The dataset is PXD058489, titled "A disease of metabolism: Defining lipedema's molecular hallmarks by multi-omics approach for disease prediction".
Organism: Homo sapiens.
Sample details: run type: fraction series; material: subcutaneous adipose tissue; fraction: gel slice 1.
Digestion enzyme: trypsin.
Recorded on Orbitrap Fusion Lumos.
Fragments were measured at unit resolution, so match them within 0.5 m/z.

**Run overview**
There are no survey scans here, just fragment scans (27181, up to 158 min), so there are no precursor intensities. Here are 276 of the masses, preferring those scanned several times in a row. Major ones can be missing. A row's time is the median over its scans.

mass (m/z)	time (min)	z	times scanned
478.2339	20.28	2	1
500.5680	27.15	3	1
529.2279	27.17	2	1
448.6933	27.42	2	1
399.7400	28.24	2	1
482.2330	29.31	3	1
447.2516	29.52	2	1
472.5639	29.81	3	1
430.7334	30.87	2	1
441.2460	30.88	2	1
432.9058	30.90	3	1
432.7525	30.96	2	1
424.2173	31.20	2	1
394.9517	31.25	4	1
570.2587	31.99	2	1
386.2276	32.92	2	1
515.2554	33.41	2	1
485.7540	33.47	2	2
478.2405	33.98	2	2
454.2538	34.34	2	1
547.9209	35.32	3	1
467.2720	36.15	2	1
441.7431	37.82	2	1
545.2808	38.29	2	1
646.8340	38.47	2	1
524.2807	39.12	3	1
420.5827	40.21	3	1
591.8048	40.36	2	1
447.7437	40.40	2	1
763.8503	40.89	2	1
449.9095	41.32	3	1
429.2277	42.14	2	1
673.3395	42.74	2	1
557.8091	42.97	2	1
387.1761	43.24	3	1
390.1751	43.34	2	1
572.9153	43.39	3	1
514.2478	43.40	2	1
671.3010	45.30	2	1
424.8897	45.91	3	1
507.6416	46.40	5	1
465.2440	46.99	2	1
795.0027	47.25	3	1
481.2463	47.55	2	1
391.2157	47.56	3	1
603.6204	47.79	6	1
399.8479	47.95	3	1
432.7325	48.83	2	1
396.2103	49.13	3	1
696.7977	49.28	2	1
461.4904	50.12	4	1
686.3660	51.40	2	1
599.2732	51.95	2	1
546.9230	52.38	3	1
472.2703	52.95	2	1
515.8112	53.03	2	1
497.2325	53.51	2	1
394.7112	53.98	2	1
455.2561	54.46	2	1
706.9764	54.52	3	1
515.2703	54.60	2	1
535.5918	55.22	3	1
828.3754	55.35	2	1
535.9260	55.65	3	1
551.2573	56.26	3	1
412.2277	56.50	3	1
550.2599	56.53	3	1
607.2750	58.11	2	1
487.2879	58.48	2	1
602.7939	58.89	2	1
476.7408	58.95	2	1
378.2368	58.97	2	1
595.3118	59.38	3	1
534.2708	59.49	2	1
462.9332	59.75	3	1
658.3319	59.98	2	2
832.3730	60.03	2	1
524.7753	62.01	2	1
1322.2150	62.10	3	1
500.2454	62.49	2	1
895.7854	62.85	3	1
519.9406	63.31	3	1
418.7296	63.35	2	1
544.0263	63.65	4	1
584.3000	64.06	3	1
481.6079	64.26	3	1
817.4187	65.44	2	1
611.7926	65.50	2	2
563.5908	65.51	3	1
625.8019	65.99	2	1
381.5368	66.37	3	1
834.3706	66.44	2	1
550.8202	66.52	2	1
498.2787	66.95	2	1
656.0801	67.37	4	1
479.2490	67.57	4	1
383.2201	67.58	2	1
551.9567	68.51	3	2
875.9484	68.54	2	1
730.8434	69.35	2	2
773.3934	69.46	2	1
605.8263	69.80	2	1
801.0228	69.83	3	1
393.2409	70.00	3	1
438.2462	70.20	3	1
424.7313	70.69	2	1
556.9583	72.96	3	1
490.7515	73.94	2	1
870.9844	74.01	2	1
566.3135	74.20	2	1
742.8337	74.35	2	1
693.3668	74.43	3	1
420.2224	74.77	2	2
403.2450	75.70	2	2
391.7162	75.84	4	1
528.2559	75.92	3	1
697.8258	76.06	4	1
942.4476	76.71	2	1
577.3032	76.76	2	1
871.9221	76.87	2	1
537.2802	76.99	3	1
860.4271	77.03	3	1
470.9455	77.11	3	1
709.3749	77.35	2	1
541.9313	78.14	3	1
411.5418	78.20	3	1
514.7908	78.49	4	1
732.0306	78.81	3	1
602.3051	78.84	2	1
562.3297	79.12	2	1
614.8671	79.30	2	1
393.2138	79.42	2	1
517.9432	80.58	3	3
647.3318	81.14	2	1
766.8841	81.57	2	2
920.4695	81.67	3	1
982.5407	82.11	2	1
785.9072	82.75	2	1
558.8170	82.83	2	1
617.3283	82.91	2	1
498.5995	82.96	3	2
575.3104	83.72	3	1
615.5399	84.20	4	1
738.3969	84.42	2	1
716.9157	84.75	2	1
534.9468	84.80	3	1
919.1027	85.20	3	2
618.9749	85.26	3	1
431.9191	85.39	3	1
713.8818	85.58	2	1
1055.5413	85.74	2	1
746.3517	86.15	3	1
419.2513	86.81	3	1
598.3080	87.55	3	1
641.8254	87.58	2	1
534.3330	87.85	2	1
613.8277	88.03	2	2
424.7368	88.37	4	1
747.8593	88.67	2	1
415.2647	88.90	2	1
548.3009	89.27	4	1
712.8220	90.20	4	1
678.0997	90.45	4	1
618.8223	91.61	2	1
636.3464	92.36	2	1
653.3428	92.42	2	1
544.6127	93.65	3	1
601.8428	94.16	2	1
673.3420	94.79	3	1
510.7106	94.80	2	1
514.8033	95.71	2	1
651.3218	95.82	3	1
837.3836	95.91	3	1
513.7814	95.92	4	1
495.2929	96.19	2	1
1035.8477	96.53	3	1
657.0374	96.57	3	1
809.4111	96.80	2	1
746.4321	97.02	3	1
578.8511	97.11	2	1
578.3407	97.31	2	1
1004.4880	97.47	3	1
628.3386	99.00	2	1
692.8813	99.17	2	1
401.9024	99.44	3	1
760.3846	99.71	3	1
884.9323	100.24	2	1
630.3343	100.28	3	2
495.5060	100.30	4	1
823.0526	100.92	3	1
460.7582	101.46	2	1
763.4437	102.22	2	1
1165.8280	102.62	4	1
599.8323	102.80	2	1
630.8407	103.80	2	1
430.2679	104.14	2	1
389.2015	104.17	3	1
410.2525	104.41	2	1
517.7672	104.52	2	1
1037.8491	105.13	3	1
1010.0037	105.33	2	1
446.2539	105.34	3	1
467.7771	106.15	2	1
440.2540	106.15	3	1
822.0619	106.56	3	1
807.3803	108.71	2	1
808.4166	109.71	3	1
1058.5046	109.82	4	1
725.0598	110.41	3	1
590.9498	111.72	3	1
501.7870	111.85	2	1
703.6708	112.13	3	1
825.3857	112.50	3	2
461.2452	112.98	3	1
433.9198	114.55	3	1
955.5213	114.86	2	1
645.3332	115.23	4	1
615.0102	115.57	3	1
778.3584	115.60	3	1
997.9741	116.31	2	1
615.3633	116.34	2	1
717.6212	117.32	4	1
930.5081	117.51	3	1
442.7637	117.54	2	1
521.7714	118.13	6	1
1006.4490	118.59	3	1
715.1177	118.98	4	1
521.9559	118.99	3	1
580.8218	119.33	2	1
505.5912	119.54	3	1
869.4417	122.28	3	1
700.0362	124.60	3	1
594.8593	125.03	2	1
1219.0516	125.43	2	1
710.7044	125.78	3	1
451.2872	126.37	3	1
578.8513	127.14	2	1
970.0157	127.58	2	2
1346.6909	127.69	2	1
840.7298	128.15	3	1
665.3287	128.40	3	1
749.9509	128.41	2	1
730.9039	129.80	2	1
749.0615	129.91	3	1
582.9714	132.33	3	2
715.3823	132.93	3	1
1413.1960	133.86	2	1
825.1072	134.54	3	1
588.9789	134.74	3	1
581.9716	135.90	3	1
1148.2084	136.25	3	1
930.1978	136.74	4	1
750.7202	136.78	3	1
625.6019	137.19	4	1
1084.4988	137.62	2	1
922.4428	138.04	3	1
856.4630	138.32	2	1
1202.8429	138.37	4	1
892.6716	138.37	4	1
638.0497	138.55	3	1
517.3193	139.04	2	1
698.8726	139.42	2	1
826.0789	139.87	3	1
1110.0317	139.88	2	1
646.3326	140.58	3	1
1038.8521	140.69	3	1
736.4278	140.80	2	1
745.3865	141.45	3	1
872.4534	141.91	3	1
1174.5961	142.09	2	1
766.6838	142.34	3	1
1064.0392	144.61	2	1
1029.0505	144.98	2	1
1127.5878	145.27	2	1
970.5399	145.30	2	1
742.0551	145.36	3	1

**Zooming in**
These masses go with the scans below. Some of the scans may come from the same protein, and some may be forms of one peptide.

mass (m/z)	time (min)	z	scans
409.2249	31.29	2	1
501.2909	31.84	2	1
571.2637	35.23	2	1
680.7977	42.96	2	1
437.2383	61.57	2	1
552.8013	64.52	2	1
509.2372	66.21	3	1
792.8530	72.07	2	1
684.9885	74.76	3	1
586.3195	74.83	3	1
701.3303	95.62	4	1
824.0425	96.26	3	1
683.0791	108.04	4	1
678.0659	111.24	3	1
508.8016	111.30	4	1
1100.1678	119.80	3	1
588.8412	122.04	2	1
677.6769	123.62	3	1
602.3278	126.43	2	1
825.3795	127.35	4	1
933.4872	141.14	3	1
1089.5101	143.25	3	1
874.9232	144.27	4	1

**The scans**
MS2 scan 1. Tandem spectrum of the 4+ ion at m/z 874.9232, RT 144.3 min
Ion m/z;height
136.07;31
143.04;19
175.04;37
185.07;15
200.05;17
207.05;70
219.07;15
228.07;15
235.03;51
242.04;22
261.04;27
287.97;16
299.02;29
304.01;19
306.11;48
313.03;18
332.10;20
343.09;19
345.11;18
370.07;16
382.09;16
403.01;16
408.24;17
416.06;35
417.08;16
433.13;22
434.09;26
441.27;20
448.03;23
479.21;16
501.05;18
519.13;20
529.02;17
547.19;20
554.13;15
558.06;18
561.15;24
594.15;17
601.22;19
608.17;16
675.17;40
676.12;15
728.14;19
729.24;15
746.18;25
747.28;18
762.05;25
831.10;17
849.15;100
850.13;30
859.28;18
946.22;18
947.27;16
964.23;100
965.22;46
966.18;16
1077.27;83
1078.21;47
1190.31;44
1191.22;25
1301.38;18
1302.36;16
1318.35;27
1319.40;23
Ions assigned: 175.04 [y1] | 207.05 [a2] | 235.03 [b2] | 287.97 [b3-H2O] | 304.01 [y2] | 306.11 [b3] | 416.06 [b5-H2O or y3-NH3] | 433.13 [y3] | 434.09 [b5] | 519.13 [a6] | 529.02 [b6-H2O] | 547.19 [b6] | 561.15 [y4] | 675.17 [y5 or b7] | 728.14 [b8-H2O] | 746.18 [b8] | 762.05 [y6] | 849.15 [y7] | 850.13 [y7 isotope] | 859.28 [b9] | 946.22 [y8-H2O] | 964.23 [y8] | 965.22 [y8 isotope] | 1077.27 [y9] | 1078.21 [y9 isotope] | 1190.31 [y10] | 1191.22 [y10 isotope] | 1301.38 [b14 or y11-NH3] | 1318.35 [y11]
ID: SFAAGIQALGGTNINDAM(ox)LM(ox)AVQLLDSSNQEER - confident, 99%
Protein: Inter-alpha-trypsin inhibitor heavy chain H4 (ITIH4, Q14624)

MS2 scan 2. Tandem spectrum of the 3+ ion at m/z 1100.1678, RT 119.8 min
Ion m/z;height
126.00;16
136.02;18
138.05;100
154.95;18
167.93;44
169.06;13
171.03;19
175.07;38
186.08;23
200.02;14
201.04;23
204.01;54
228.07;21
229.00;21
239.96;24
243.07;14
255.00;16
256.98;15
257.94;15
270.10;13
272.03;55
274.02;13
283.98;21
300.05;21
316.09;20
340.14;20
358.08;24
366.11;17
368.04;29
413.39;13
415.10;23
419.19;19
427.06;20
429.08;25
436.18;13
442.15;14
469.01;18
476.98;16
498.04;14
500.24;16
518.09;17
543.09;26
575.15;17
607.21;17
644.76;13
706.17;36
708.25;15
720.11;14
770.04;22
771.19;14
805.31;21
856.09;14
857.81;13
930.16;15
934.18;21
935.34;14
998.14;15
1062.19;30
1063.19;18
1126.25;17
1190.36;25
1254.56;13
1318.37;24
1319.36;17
Ions assigned: 136.02 [Y immonium] | 171.03 [b2] | 175.07 [y1] | 255.00 [y2-NH3] | 272.03 [y2] | 300.05 [b3] | 415.10 [b4] | 419.19 [y3] | 607.21 [y5] | 930.16 [b9] | 1126.25 [y9] | 1190.36 [b11] | 1254.56 [y10]
ID: VAEDLESEGLM(ox)AEEVQAVQQQEVYGMM(ox)PR - likely, 75% or VAEDLESEGLM(ox)AEEVQAVQQQEVYGM(ox)MPR - unlikely, 15%
The peaks do not settle the modification site.
Protein: Spectrin alpha chain, non-erythrocytic 1 (SPTAN1, Q13813)

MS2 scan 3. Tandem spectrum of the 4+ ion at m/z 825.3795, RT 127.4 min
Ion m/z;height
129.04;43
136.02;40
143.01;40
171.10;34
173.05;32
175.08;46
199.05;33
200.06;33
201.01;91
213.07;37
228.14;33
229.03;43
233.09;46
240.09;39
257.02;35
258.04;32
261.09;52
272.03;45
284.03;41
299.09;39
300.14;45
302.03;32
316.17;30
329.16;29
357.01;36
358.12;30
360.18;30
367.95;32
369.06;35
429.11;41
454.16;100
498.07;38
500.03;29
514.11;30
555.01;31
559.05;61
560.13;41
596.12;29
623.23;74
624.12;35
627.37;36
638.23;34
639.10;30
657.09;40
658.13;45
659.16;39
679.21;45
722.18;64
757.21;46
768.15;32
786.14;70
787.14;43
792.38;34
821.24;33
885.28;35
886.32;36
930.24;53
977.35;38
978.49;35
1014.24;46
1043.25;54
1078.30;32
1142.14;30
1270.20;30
Ions assigned: 136.02 [Y immonium] | 143.01 [a2] | 171.10 [b2] | 175.08 [y1] | 272.03 [y2] | 300.14 [b3] | 329.16 [b6++] | 500.03 [a5] | 623.23 [y5] | 624.12 [y5 isotope] | 657.09 [b6] | 768.15 [y6-H2O] | 786.14 [y6] | 787.14 [y6 isotope] | 885.28 [y7] | 930.24 [b9] | 1014.24 [y8] | 1043.25 [b10] | 1270.20 [y10]
ID: VAEDLESEGLMAEEVQAVQQQEVYGM(ox)M(ox)PR - confident, 99%
Protein: Spectrin alpha chain, non-erythrocytic 1 (SPTAN1, Q13813)

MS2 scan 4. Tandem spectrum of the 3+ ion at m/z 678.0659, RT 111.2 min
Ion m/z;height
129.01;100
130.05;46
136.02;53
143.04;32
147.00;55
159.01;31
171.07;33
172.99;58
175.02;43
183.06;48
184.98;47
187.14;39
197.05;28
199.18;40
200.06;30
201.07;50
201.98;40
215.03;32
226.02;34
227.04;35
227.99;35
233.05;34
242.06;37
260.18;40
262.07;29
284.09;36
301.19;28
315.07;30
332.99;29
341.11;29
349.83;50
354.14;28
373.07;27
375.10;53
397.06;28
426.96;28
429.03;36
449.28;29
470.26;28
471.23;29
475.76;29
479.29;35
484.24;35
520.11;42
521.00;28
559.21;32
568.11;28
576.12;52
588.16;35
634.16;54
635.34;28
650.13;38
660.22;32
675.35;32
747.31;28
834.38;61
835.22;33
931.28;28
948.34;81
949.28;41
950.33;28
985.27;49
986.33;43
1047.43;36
Ions assigned: 129.01 [b2++ or y1-H2O] | 147.00 [y1] | 260.18 [y2] | 373.07 [y3] | 471.23 [a4] | 520.11 [y4] | 634.16 [y5] | 635.34 [y5 isotope] | 747.31 [y6] | 834.38 [y7] | 835.22 [y7 isotope] | 931.28 [y8-NH3] | 948.34 [y8] | 949.28 [y8 isotope] | 985.27 [b9] | 1047.43 [y9]
ID: KKIENLTSAVNSLNFIIK - confident, 99%
Protein: Multimerin-1 (MMRN1, Q13201)

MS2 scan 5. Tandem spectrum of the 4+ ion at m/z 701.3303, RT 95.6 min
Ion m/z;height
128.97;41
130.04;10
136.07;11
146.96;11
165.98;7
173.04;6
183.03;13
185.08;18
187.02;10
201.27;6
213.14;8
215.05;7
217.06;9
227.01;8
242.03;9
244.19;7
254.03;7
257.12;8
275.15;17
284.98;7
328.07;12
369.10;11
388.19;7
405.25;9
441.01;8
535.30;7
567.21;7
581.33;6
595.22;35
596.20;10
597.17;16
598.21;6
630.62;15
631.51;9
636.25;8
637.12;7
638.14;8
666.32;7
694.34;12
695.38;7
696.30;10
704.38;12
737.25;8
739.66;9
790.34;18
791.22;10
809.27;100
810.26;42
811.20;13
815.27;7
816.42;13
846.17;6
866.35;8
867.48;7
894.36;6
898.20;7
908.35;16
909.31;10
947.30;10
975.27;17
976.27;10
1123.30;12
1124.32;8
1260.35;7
Ions assigned: 128.97 [a1 or y1-H2O] | 146.96 [y1] | 187.02 [y2-NH3] | 217.06 [b3++] | 630.62 [y12++] | 666.32 [y6] | 809.27 [y15++] | 810.26 [y8 or b6] | 866.35 [y16++] | 898.20 [b15-H3PO4++] | 909.31 [y9] | 947.30 [b15++]
ID: RFES(ph)IPDM(ox)LELDHLTVSGDVTFGK - likely, 75% or something else - unlikely, 25%
Protein: UTP--glucose-1-phosphate uridylyltransferase (UGP2, Q16851), if the peptide is right

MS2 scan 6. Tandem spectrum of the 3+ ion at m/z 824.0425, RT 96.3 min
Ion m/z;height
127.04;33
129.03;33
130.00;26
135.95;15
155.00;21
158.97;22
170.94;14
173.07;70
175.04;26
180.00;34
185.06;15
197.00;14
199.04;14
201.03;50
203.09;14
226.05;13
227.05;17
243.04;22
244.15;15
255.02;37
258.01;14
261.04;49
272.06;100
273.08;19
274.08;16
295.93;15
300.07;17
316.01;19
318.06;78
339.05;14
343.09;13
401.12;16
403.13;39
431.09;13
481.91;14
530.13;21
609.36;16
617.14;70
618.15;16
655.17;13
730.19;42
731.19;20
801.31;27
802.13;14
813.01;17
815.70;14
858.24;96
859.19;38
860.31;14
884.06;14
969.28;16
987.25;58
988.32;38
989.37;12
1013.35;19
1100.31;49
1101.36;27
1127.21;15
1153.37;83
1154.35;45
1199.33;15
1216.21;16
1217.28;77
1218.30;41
Ions assigned: 155.00 [b2-H2O] | 173.07 [b2] | 175.04 [y1] | 401.12 [b4] | 530.13 [b5] | 1100.31 [y20++]
ID: ATPMEFQDSSAPPAQSPQHATDR via the M+1 peak - possible, 45% or something else - possible, 55%
Protein: Microtubule organization protein AKNA (AKNA, Q7Z591), if the peptide is right

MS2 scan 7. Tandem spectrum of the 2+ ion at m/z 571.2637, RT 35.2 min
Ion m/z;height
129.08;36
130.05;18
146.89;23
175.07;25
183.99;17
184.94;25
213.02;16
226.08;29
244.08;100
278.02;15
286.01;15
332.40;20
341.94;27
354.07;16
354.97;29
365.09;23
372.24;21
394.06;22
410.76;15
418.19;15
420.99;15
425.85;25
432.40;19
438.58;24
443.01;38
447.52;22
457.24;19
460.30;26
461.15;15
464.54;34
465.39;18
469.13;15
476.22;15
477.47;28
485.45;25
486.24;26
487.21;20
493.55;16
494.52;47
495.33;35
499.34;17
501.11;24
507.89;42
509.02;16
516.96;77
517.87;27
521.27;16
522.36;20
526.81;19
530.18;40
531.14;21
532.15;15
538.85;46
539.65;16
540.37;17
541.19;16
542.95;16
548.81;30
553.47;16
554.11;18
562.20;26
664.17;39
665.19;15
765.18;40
Ions assigned: 129.08 [y1-H2O] | 146.89 [y1] | 213.02 [b2-NH3] | 226.08 [y2-H2O] | 244.08 [y2] | 354.07 [y3-H2O] | 372.24 [y3] | 501.11 [y4] | 562.20 [precursor-H2O++] | 664.17 [y5] | 665.19 [y5 isotope] | 765.18 [y6]
ID: QTM(ox)TYEQPK - confident, 99%
Protein: Multimerin-1 (MMRN1, Q13201)

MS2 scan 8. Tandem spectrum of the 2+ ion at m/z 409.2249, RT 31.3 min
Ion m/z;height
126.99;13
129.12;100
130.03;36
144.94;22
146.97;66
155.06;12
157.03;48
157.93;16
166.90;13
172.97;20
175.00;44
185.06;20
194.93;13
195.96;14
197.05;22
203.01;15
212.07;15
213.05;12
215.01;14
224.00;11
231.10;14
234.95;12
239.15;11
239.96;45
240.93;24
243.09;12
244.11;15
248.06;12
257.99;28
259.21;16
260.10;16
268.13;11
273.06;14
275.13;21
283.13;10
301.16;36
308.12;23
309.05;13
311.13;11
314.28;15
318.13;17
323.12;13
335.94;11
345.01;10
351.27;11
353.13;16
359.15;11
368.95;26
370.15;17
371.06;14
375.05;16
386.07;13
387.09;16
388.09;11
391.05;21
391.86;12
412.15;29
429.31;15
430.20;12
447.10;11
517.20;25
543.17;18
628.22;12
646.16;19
Ions assigned: 129.12 [y1-H2O] | 146.97 [y1] | 244.11 [b2] | 273.06 [a3] | 275.13 [y2] | 283.13 [b3-H2O] | 301.16 [b3] | 412.15 [b4-H2O] | 517.20 [y4] | 543.17 [b5]
ID: ENGELKK - probable, 95%
Protein: E3 ubiquitin-protein ligase RNF212B (RNF212B, A8MTL3)

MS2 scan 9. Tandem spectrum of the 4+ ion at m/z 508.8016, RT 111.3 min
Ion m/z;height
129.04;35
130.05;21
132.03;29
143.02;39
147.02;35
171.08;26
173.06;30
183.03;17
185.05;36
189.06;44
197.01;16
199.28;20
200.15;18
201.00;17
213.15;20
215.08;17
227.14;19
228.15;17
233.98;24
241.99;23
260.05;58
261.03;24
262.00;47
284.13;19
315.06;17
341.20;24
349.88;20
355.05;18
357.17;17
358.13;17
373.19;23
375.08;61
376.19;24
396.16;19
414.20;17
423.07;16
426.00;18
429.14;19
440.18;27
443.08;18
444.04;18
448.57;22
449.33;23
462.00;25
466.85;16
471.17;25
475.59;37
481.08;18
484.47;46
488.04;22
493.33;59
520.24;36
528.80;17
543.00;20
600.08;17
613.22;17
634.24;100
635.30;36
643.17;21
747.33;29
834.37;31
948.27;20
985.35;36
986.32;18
Same neutral mass as scan 4, in a different charge state and at about the same time. Recurring here: that scan's b9, y1, y2, y3, y4, y5, y6 and y7.
Ions assigned: 129.04 [b2++ or y1-H2O] | 147.02 [y1] | 260.05 [y2] | 373.19 [y3] | 414.20 [b7++] | 471.17 [a4] | 493.33 [b9++] | 520.24 [y4] | 543.00 [b10++] | 613.22 [b5] | 634.24 [y5] | 635.30 [y5 isotope] | 643.17 [b12++] | 747.33 [y6] | 834.37 [y7] | 985.35 [b9] | 986.32 [b9 isotope]
ID: KKIENLTSAVNSLNFIIK - confident, 99%
Protein: Multimerin-1 (MMRN1, Q13201)

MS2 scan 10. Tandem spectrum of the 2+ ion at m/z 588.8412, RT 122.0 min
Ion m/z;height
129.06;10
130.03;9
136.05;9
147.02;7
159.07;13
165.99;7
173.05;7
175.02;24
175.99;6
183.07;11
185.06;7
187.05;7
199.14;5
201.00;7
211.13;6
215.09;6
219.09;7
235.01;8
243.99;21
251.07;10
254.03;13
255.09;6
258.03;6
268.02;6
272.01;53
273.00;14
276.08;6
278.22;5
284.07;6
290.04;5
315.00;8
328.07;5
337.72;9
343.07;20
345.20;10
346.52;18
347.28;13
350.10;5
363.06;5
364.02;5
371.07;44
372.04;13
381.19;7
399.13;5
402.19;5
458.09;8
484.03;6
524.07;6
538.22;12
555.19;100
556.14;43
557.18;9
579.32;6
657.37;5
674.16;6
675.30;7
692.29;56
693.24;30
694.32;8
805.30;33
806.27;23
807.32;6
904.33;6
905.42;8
Ions assigned: 173.05 [a2] | 175.02 [y1] | 183.07 [b2-H2O] | 201.00 [b2] | 243.99 [y2-H2O] | 272.01 [a3] | 343.07 [a4] | 371.07 [b4] | 372.04 [b4 isotope] | 458.09 [y5-NH3] | 555.19 [b6] | 556.14 [b6 isotope] | 675.30 [y7-H2O] | 693.24 [y7] | 694.32 [y7 isotope]
ID: LSVAIAFVGGSR - possible, 45% or LSAVIAFVGGSR - possible, 45%
These differ by one swap of neighbours.
Protein: ATP-binding cassette sub-family A member 2 (ABCA2, Q9BZC7), if the peptide is right

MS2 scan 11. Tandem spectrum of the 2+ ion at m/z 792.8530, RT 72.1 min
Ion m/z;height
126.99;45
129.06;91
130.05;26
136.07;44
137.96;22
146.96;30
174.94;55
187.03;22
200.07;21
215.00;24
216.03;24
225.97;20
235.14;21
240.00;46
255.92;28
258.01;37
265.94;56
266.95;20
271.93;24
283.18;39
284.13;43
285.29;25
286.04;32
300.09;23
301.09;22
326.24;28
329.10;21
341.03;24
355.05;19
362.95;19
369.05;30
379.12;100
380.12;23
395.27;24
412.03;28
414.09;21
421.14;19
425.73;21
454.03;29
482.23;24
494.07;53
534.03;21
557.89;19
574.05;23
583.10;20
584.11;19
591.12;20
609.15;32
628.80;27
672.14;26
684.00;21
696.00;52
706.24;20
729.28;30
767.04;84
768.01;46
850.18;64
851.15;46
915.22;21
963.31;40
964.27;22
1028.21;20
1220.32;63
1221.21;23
Ions assigned: 174.94 [y1] | 215.00 [y2-NH3] | 379.12 [y3] | 380.12 [y3 isotope] | 412.03 [b3-H2O] | 494.07 [y4] | 591.12 [y5-H2O] | 609.15 [y5] | 696.00 [y6] | 767.04 [y7] | 768.01 [y7 isotope]
ID: EK(carb)EQLM(ox)ASDDFGR - probable, 85% or something else - unlikely, 15%
Protein: Spectrin alpha chain, non-erythrocytic 1 (SPTAN1, Q13813)

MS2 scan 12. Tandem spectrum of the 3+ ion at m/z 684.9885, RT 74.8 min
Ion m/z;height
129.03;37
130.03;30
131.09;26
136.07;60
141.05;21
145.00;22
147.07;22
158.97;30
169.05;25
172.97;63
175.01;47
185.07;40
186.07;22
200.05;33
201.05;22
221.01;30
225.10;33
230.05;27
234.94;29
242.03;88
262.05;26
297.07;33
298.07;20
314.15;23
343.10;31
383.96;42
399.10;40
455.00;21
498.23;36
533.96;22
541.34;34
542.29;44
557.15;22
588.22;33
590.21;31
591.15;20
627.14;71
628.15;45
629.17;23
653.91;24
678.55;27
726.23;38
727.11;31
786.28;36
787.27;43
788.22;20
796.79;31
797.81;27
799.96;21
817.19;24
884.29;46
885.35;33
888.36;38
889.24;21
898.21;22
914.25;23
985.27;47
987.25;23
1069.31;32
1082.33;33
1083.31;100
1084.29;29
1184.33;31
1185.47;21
Ions assigned: 175.01 [y1] | 200.05 [y3++] | 242.03 [b2] | 262.05 [y2] | 314.15 [y5++] | 399.10 [y3] | 498.23 [y4] | 557.15 [b5-H2O] | 627.14 [y5] | 726.23 [y6] | 884.29 [y8] | 885.35 [y8 isotope] | 1069.31 [y10] | 1184.33 [y11] | 1185.47 [y11 isotope]
ID: IQVSM(ox)M(ox)FDGQSAVEVHSR - confident, 99%
Protein: Laminin subunit alpha-4 (LAMA4, Q16363)

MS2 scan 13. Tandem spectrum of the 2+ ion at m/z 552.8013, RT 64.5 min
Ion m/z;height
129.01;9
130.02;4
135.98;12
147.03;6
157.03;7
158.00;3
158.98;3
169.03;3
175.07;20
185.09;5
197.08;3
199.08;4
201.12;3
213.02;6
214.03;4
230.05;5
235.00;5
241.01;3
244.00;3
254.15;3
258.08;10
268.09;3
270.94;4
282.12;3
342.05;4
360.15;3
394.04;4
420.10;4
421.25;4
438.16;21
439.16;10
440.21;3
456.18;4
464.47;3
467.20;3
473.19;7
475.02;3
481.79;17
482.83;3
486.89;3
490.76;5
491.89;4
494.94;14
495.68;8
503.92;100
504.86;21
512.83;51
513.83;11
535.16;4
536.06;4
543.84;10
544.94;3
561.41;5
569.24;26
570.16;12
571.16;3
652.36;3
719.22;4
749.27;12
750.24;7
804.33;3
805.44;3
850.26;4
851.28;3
Ions assigned: 157.03 [y1-H2O] | 175.07 [y1] | 235.00 [b2] | 360.15 [y4] | 456.18 [y5-NH3] | 473.19 [y5] | 543.84 [precursor-H2O++]
ID: M(ox)SRLGALGGAR - confident, 98%
Protein: Regulator of microtubule dynamics protein 3 (RMDN3, Q96TC7)

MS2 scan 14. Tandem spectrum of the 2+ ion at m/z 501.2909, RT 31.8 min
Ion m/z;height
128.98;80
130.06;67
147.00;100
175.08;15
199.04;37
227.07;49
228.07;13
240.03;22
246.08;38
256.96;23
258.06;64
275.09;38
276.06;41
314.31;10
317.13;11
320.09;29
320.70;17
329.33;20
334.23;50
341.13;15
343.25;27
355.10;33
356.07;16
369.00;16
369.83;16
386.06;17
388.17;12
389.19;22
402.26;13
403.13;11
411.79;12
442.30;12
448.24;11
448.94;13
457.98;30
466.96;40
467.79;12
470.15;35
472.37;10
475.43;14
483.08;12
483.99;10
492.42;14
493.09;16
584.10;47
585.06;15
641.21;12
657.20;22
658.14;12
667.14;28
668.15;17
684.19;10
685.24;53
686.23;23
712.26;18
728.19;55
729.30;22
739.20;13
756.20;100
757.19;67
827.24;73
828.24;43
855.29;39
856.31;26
Ions assigned: 128.98 [a1] | 147.00 [y1] | 246.08 [y2] | 317.13 [y3] | 341.13 [b3] | 470.15 [b4] | 492.42 [precursor-H2O++] | 584.10 [b5] | 585.06 [b5 isotope] | 685.24 [b6] | 686.23 [b6 isotope] | 756.20 [b7] | 855.29 [b8] | 856.31 [b8 isotope]
ID: RALENTAVK - confident, 99%
Protein: Tripeptidyl-peptidase 2 (TPP2, P29144)

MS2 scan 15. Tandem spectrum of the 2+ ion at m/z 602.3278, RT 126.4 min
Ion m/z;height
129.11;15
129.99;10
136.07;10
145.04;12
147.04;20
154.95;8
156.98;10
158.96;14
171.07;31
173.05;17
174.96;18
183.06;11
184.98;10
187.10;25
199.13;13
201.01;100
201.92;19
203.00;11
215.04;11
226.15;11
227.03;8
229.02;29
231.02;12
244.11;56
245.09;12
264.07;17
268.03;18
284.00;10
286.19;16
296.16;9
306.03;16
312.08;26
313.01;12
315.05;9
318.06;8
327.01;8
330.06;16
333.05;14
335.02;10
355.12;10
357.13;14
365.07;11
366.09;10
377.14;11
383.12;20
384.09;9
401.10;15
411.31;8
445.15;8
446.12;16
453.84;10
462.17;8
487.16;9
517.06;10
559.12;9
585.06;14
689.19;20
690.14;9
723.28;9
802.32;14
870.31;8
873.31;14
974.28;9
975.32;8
Ions assigned: none
ID: no reliable match

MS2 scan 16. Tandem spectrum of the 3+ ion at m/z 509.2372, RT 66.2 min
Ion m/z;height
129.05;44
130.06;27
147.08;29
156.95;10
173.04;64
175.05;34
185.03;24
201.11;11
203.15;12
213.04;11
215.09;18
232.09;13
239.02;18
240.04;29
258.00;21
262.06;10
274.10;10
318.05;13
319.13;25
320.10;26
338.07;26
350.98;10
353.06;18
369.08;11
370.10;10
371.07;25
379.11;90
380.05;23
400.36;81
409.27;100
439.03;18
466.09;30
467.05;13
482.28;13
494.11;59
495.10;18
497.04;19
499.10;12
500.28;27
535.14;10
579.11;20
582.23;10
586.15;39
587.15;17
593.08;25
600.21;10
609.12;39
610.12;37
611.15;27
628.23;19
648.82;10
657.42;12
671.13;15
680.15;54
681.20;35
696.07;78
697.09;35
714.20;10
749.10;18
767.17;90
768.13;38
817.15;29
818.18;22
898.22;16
Relative to scan 11, the neutral mass is about 59.00 Da lighter. Recurring here: scan 11's y1, y3, y4, y5, y6 and y7.
Ions assigned: 156.95 [y1-H2O] | 175.05 [y1] | 232.09 [y2] | 240.04 [b2-H2O] | 258.00 [b2] | 369.08 [b3-H2O] | 371.07 [b6-H2O++] | 379.11 [y3] | 494.11 [y4] | 495.10 [y4 isotope] | 600.21 [a5] | 609.12 [y5] | 628.23 [b5] | 696.07 [y6] | 697.09 [y6 isotope] | 767.17 [y7] | 768.13 [y7 isotope] | 898.22 [y8]
ID: EKEQLMASDDFGR - confident, 99%
Protein: Spectrin alpha chain, non-erythrocytic 1 (SPTAN1, Q13813)

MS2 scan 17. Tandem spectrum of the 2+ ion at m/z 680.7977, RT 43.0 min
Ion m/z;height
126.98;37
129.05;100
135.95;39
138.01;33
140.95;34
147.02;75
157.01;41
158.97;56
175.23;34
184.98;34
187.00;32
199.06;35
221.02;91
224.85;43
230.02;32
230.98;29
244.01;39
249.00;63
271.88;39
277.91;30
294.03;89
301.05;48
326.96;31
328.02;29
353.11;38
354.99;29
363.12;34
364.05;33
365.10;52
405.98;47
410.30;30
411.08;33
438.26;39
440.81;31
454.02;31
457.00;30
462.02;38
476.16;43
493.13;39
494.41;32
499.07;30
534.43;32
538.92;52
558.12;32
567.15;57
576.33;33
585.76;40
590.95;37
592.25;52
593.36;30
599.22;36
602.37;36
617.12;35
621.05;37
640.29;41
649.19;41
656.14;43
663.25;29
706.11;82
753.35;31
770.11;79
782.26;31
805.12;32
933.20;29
Ions assigned: 129.05 [y1-H2O] | 135.95 [Y immonium] | 147.02 [y1] | 221.02 [a2] | 249.00 [b2] | 294.03 [y2] | 365.10 [y3] | 493.13 [y4] | 499.07 [y8++] | 656.14 [y5] | 770.11 [y6]
ID: M(ox)TDQVNYQAM(ox)K - confident, 99%
Protein: Multimerin-1 (MMRN1, Q13201)

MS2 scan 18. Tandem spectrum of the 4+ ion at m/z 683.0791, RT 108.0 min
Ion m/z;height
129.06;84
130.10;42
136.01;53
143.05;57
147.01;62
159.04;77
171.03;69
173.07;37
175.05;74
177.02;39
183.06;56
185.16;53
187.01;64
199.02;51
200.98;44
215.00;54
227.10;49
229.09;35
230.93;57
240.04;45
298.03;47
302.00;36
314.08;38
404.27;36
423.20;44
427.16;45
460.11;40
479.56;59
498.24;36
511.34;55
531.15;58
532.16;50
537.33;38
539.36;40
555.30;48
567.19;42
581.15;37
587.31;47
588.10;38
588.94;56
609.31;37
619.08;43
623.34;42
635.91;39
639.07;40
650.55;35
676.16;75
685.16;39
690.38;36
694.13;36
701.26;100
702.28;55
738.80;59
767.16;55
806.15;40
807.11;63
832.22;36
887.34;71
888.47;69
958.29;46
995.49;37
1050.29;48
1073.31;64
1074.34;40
Ions assigned: 159.04 [W immonium] | 175.05 [y1] | 230.93 [a2] | 531.15 [y4] | 685.16 [b12++] | 694.13 [b6] | 701.26 [y6] | 702.28 [y6 isotope] | 887.34 [y7] | 958.29 [y8] | 1073.31 [y9] | 1074.34 [y9 isotope]
ID: EEIAHNMQSTLDDATDAWGIKVER - confident, 99%
Protein: Stomatin (STOM, P27105)

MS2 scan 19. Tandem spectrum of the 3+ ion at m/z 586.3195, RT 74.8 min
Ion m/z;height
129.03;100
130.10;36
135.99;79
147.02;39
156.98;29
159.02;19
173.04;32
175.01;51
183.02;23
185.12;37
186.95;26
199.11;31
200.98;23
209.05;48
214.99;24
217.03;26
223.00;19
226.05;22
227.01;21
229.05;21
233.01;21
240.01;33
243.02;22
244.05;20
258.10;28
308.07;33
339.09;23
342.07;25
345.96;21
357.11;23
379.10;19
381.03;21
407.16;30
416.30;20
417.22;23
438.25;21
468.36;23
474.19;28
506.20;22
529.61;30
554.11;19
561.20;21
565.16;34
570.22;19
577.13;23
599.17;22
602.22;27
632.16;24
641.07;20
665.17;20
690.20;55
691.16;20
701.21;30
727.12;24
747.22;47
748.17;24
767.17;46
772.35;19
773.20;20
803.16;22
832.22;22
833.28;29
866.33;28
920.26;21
Ions assigned: 156.98 [y1-H2O] | 175.01 [y1] | 240.01 [b2-H2O] | 258.10 [b2] | 339.09 [b3-H2O] | 357.11 [b3] | 561.20 [y4] | 599.17 [b5] | 690.20 [y5] | 691.16 [y5 isotope] | 701.21 [y11++] | 803.16 [y6]
ID: EKVELLNQLEEEKR - confident, 99%
Protein: CAP-Gly domain-containing linker protein 1 (CLIP1, P30622)

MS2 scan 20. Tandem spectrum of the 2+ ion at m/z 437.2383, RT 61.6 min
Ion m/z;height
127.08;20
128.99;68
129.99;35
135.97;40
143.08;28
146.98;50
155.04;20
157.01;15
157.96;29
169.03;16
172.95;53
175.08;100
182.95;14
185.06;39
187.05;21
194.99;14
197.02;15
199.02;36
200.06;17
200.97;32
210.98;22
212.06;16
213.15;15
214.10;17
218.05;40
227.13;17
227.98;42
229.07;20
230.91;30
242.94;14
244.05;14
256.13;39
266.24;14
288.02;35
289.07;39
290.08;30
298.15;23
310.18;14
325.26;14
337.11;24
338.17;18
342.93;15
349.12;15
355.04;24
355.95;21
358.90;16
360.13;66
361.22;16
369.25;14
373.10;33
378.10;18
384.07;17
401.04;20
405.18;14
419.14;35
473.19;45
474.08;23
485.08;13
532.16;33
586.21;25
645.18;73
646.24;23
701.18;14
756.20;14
Ions assigned: 157.01 [y1-H2O] | 175.08 [y1] | 200.97 [a2] | 210.98 [b2-H2O] | 229.07 [b2] | 419.14 [y3] | 532.16 [y4] | 645.18 [y5] | 646.24 [y5 isotope]
ID: LDLLEDR - likely, 75% or DLEDLLR - unlikely, 15%
Different peptides fit this precursor.
Protein: Neutral alpha-glucosidase AB (GANAB, Q14697), if the peptide is right

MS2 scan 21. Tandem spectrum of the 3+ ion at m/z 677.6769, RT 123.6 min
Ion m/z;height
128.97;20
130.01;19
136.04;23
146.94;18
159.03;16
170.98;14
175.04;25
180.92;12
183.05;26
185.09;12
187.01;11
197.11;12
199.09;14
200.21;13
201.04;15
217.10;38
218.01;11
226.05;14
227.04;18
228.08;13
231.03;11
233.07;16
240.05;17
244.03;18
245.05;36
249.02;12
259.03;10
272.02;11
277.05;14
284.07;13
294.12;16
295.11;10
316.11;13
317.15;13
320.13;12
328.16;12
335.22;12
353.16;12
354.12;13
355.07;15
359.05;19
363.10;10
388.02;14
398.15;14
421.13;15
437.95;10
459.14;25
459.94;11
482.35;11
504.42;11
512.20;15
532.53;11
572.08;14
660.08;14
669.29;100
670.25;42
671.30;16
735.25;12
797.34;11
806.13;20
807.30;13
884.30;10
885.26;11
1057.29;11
Ions assigned: 159.03 [y3++] | 175.04 [y1] | 217.10 [a2] | 245.05 [b2] | 317.15 [y3] | 335.22 [y7++] | 359.05 [b3] | 388.02 [y4] | 459.14 [y5] | 459.94 [y5 isotope] | 669.29 [y7] | 670.25 [y7 isotope] | 797.34 [y8] | 884.30 [y9 or b18-H2O++]
ID: DENPFASLTATSQPIAAAAR - confident, 99%
Protein: Ubiquitin conjugation factor E4 B (UBE4B, O95155)

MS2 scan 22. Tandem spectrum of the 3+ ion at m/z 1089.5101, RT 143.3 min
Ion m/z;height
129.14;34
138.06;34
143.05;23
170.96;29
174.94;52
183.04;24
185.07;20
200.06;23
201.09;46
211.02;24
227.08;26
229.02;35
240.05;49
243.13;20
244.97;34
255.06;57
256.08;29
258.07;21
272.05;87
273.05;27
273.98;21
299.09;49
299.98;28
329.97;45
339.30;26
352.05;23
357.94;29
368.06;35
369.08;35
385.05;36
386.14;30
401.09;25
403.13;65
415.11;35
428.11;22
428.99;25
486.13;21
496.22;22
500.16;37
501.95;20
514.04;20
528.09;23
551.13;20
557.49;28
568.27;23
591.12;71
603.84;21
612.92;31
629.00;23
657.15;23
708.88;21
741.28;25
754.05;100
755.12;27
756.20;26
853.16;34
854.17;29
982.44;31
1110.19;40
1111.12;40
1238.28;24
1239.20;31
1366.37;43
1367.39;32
Compared with scan 3, this peptide measures about 31.98 Da lighter. The peaks in common include that scan's b2, b6, y1 and y2. Shifted by that mass: that scan's y5 to 591.12, y6 to 754.05, y7 to 853.16, y8 to 982.44, y10 to 1238.28.
Ions assigned: 143.05 [a2] | 170.96 [b2] | 174.94 [y1] | 272.05 [y2] | 385.05 [y3-H2O] | 403.13 [y3] | 415.11 [b4] | 528.09 [b5] | 591.12 [y5] | 657.15 [b6] | 754.05 [y6] | 755.12 [y6 isotope] | 853.16 [y7] | 982.44 [y8] | 1110.19 [y9] | 1238.28 [y10] | 1366.37 [y11] | 1367.39 [y11 isotope]
ID: VAEDLESEGLMAEEVQAVQQQEVYGMMPR - confident, 99%
Protein: Spectrin alpha chain, non-erythrocytic 1 (SPTAN1, Q13813)

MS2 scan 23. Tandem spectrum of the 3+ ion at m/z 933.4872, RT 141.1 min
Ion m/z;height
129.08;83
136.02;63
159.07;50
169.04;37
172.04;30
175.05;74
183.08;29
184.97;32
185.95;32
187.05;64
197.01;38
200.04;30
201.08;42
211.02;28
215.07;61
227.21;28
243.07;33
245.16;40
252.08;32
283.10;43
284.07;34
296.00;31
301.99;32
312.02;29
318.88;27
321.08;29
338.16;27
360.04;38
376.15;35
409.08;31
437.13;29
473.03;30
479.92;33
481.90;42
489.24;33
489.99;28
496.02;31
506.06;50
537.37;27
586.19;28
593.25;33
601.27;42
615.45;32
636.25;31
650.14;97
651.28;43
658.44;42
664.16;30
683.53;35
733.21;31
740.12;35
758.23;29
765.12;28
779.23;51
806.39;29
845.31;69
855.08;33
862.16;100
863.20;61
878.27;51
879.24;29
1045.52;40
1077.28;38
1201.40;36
Ions assigned: 129.08 [y1-H2O] | 136.02 [Y immonium] | 183.08 [b2-H2O] | 201.08 [b2] | 301.99 [b3] | 506.06 [y4] | 586.19 [b12++] | 664.16 [y6] | 740.12 [y13++] | 765.12 [y7] | 862.16 [y8] | 863.20 [y8 isotope]
ID: LSTAIALIGYPAFIFLDEPTTGM(ox)DPK via the M+1 peak - possible, 50% or something else - possible, 50%
Protein: ATP-binding cassette sub-family A member 2 (ABCA2, Q9BZC7), if the peptide is right

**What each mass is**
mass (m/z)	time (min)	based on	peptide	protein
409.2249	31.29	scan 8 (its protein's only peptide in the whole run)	ENGELKK	RNF212B (rests on one peptide)
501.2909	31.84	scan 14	RALENTAVK	TPP2
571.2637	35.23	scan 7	QTM(ox)TYEQPK	MMRN1
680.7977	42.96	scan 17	M(ox)TDQVNYQAM(ox)K	MMRN1
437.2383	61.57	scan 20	LDLLEDR (uncertain)	GANAB, if the peptide is right
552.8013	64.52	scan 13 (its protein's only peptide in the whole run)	M(ox)SRLGALGGAR	RMDN3 (rests on one peptide)
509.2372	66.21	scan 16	EKEQLMASDDFGR	SPTAN1
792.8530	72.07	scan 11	EK(carb)EQLM(ox)ASDDFGR	SPTAN1
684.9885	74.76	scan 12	IQVSM(ox)M(ox)FDGQSAVEVHSR	LAMA4
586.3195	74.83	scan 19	EKVELLNQLEEEKR	CLIP1
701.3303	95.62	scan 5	RFES(ph)IPDM(ox)LELDHLTVSGDVTFGK (uncertain)	UGP2, if the peptide is right
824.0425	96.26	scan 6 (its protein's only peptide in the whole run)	ATPMEFQDSSAPPAQSPQHATDR via the M+1 peak (only a guess)	AKNA, if the peptide is right (rests on one peptide)
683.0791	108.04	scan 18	EEIAHNMQSTLDDATDAWGIKVER	STOM
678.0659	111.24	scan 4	KKIENLTSAVNSLNFIIK	MMRN1
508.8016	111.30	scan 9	KKIENLTSAVNSLNFIIK	MMRN1
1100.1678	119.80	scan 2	VAEDLESEGLM(ox)AEEVQAVQQQEVYGMM(ox)PR (site uncertain)	SPTAN1
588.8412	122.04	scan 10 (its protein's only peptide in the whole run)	LSVAIAFVGGSR (only a guess)	ABCA2, if the peptide is right (rests on one peptide)
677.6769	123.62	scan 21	DENPFASLTATSQPIAAAAR	UBE4B
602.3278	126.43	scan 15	unassigned	-
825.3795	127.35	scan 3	VAEDLESEGLMAEEVQAVQQQEVYGM(ox)M(ox)PR	SPTAN1
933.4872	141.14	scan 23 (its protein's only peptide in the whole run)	LSTAIALIGYPAFIFLDEPTTGM(ox)DPK via the M+1 peak (only a guess)	ABCA2, if the peptide is right (rests on one peptide)
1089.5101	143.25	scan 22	VAEDLESEGLMAEEVQAVQQQEVYGMMPR	SPTAN1
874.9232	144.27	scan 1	SFAAGIQALGGTNINDAM(ox)LM(ox)AVQLLDSSNQEER	ITIH4

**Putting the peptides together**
- Scans 2, 3, 11, 16 and 22: 2 peptides of Spectrin alpha chain, non-erythrocytic 1 (SPTAN1, Q13813). These scans cover residues 273-285 and 1153-1181 of its 2472 residues.
- Scans 4, 7, 9 and 17: 3 peptides of Multimerin-1 (MMRN1, Q13201). These scans cover residues 324-334, 661-669 and 676-693 of its 1228 residues.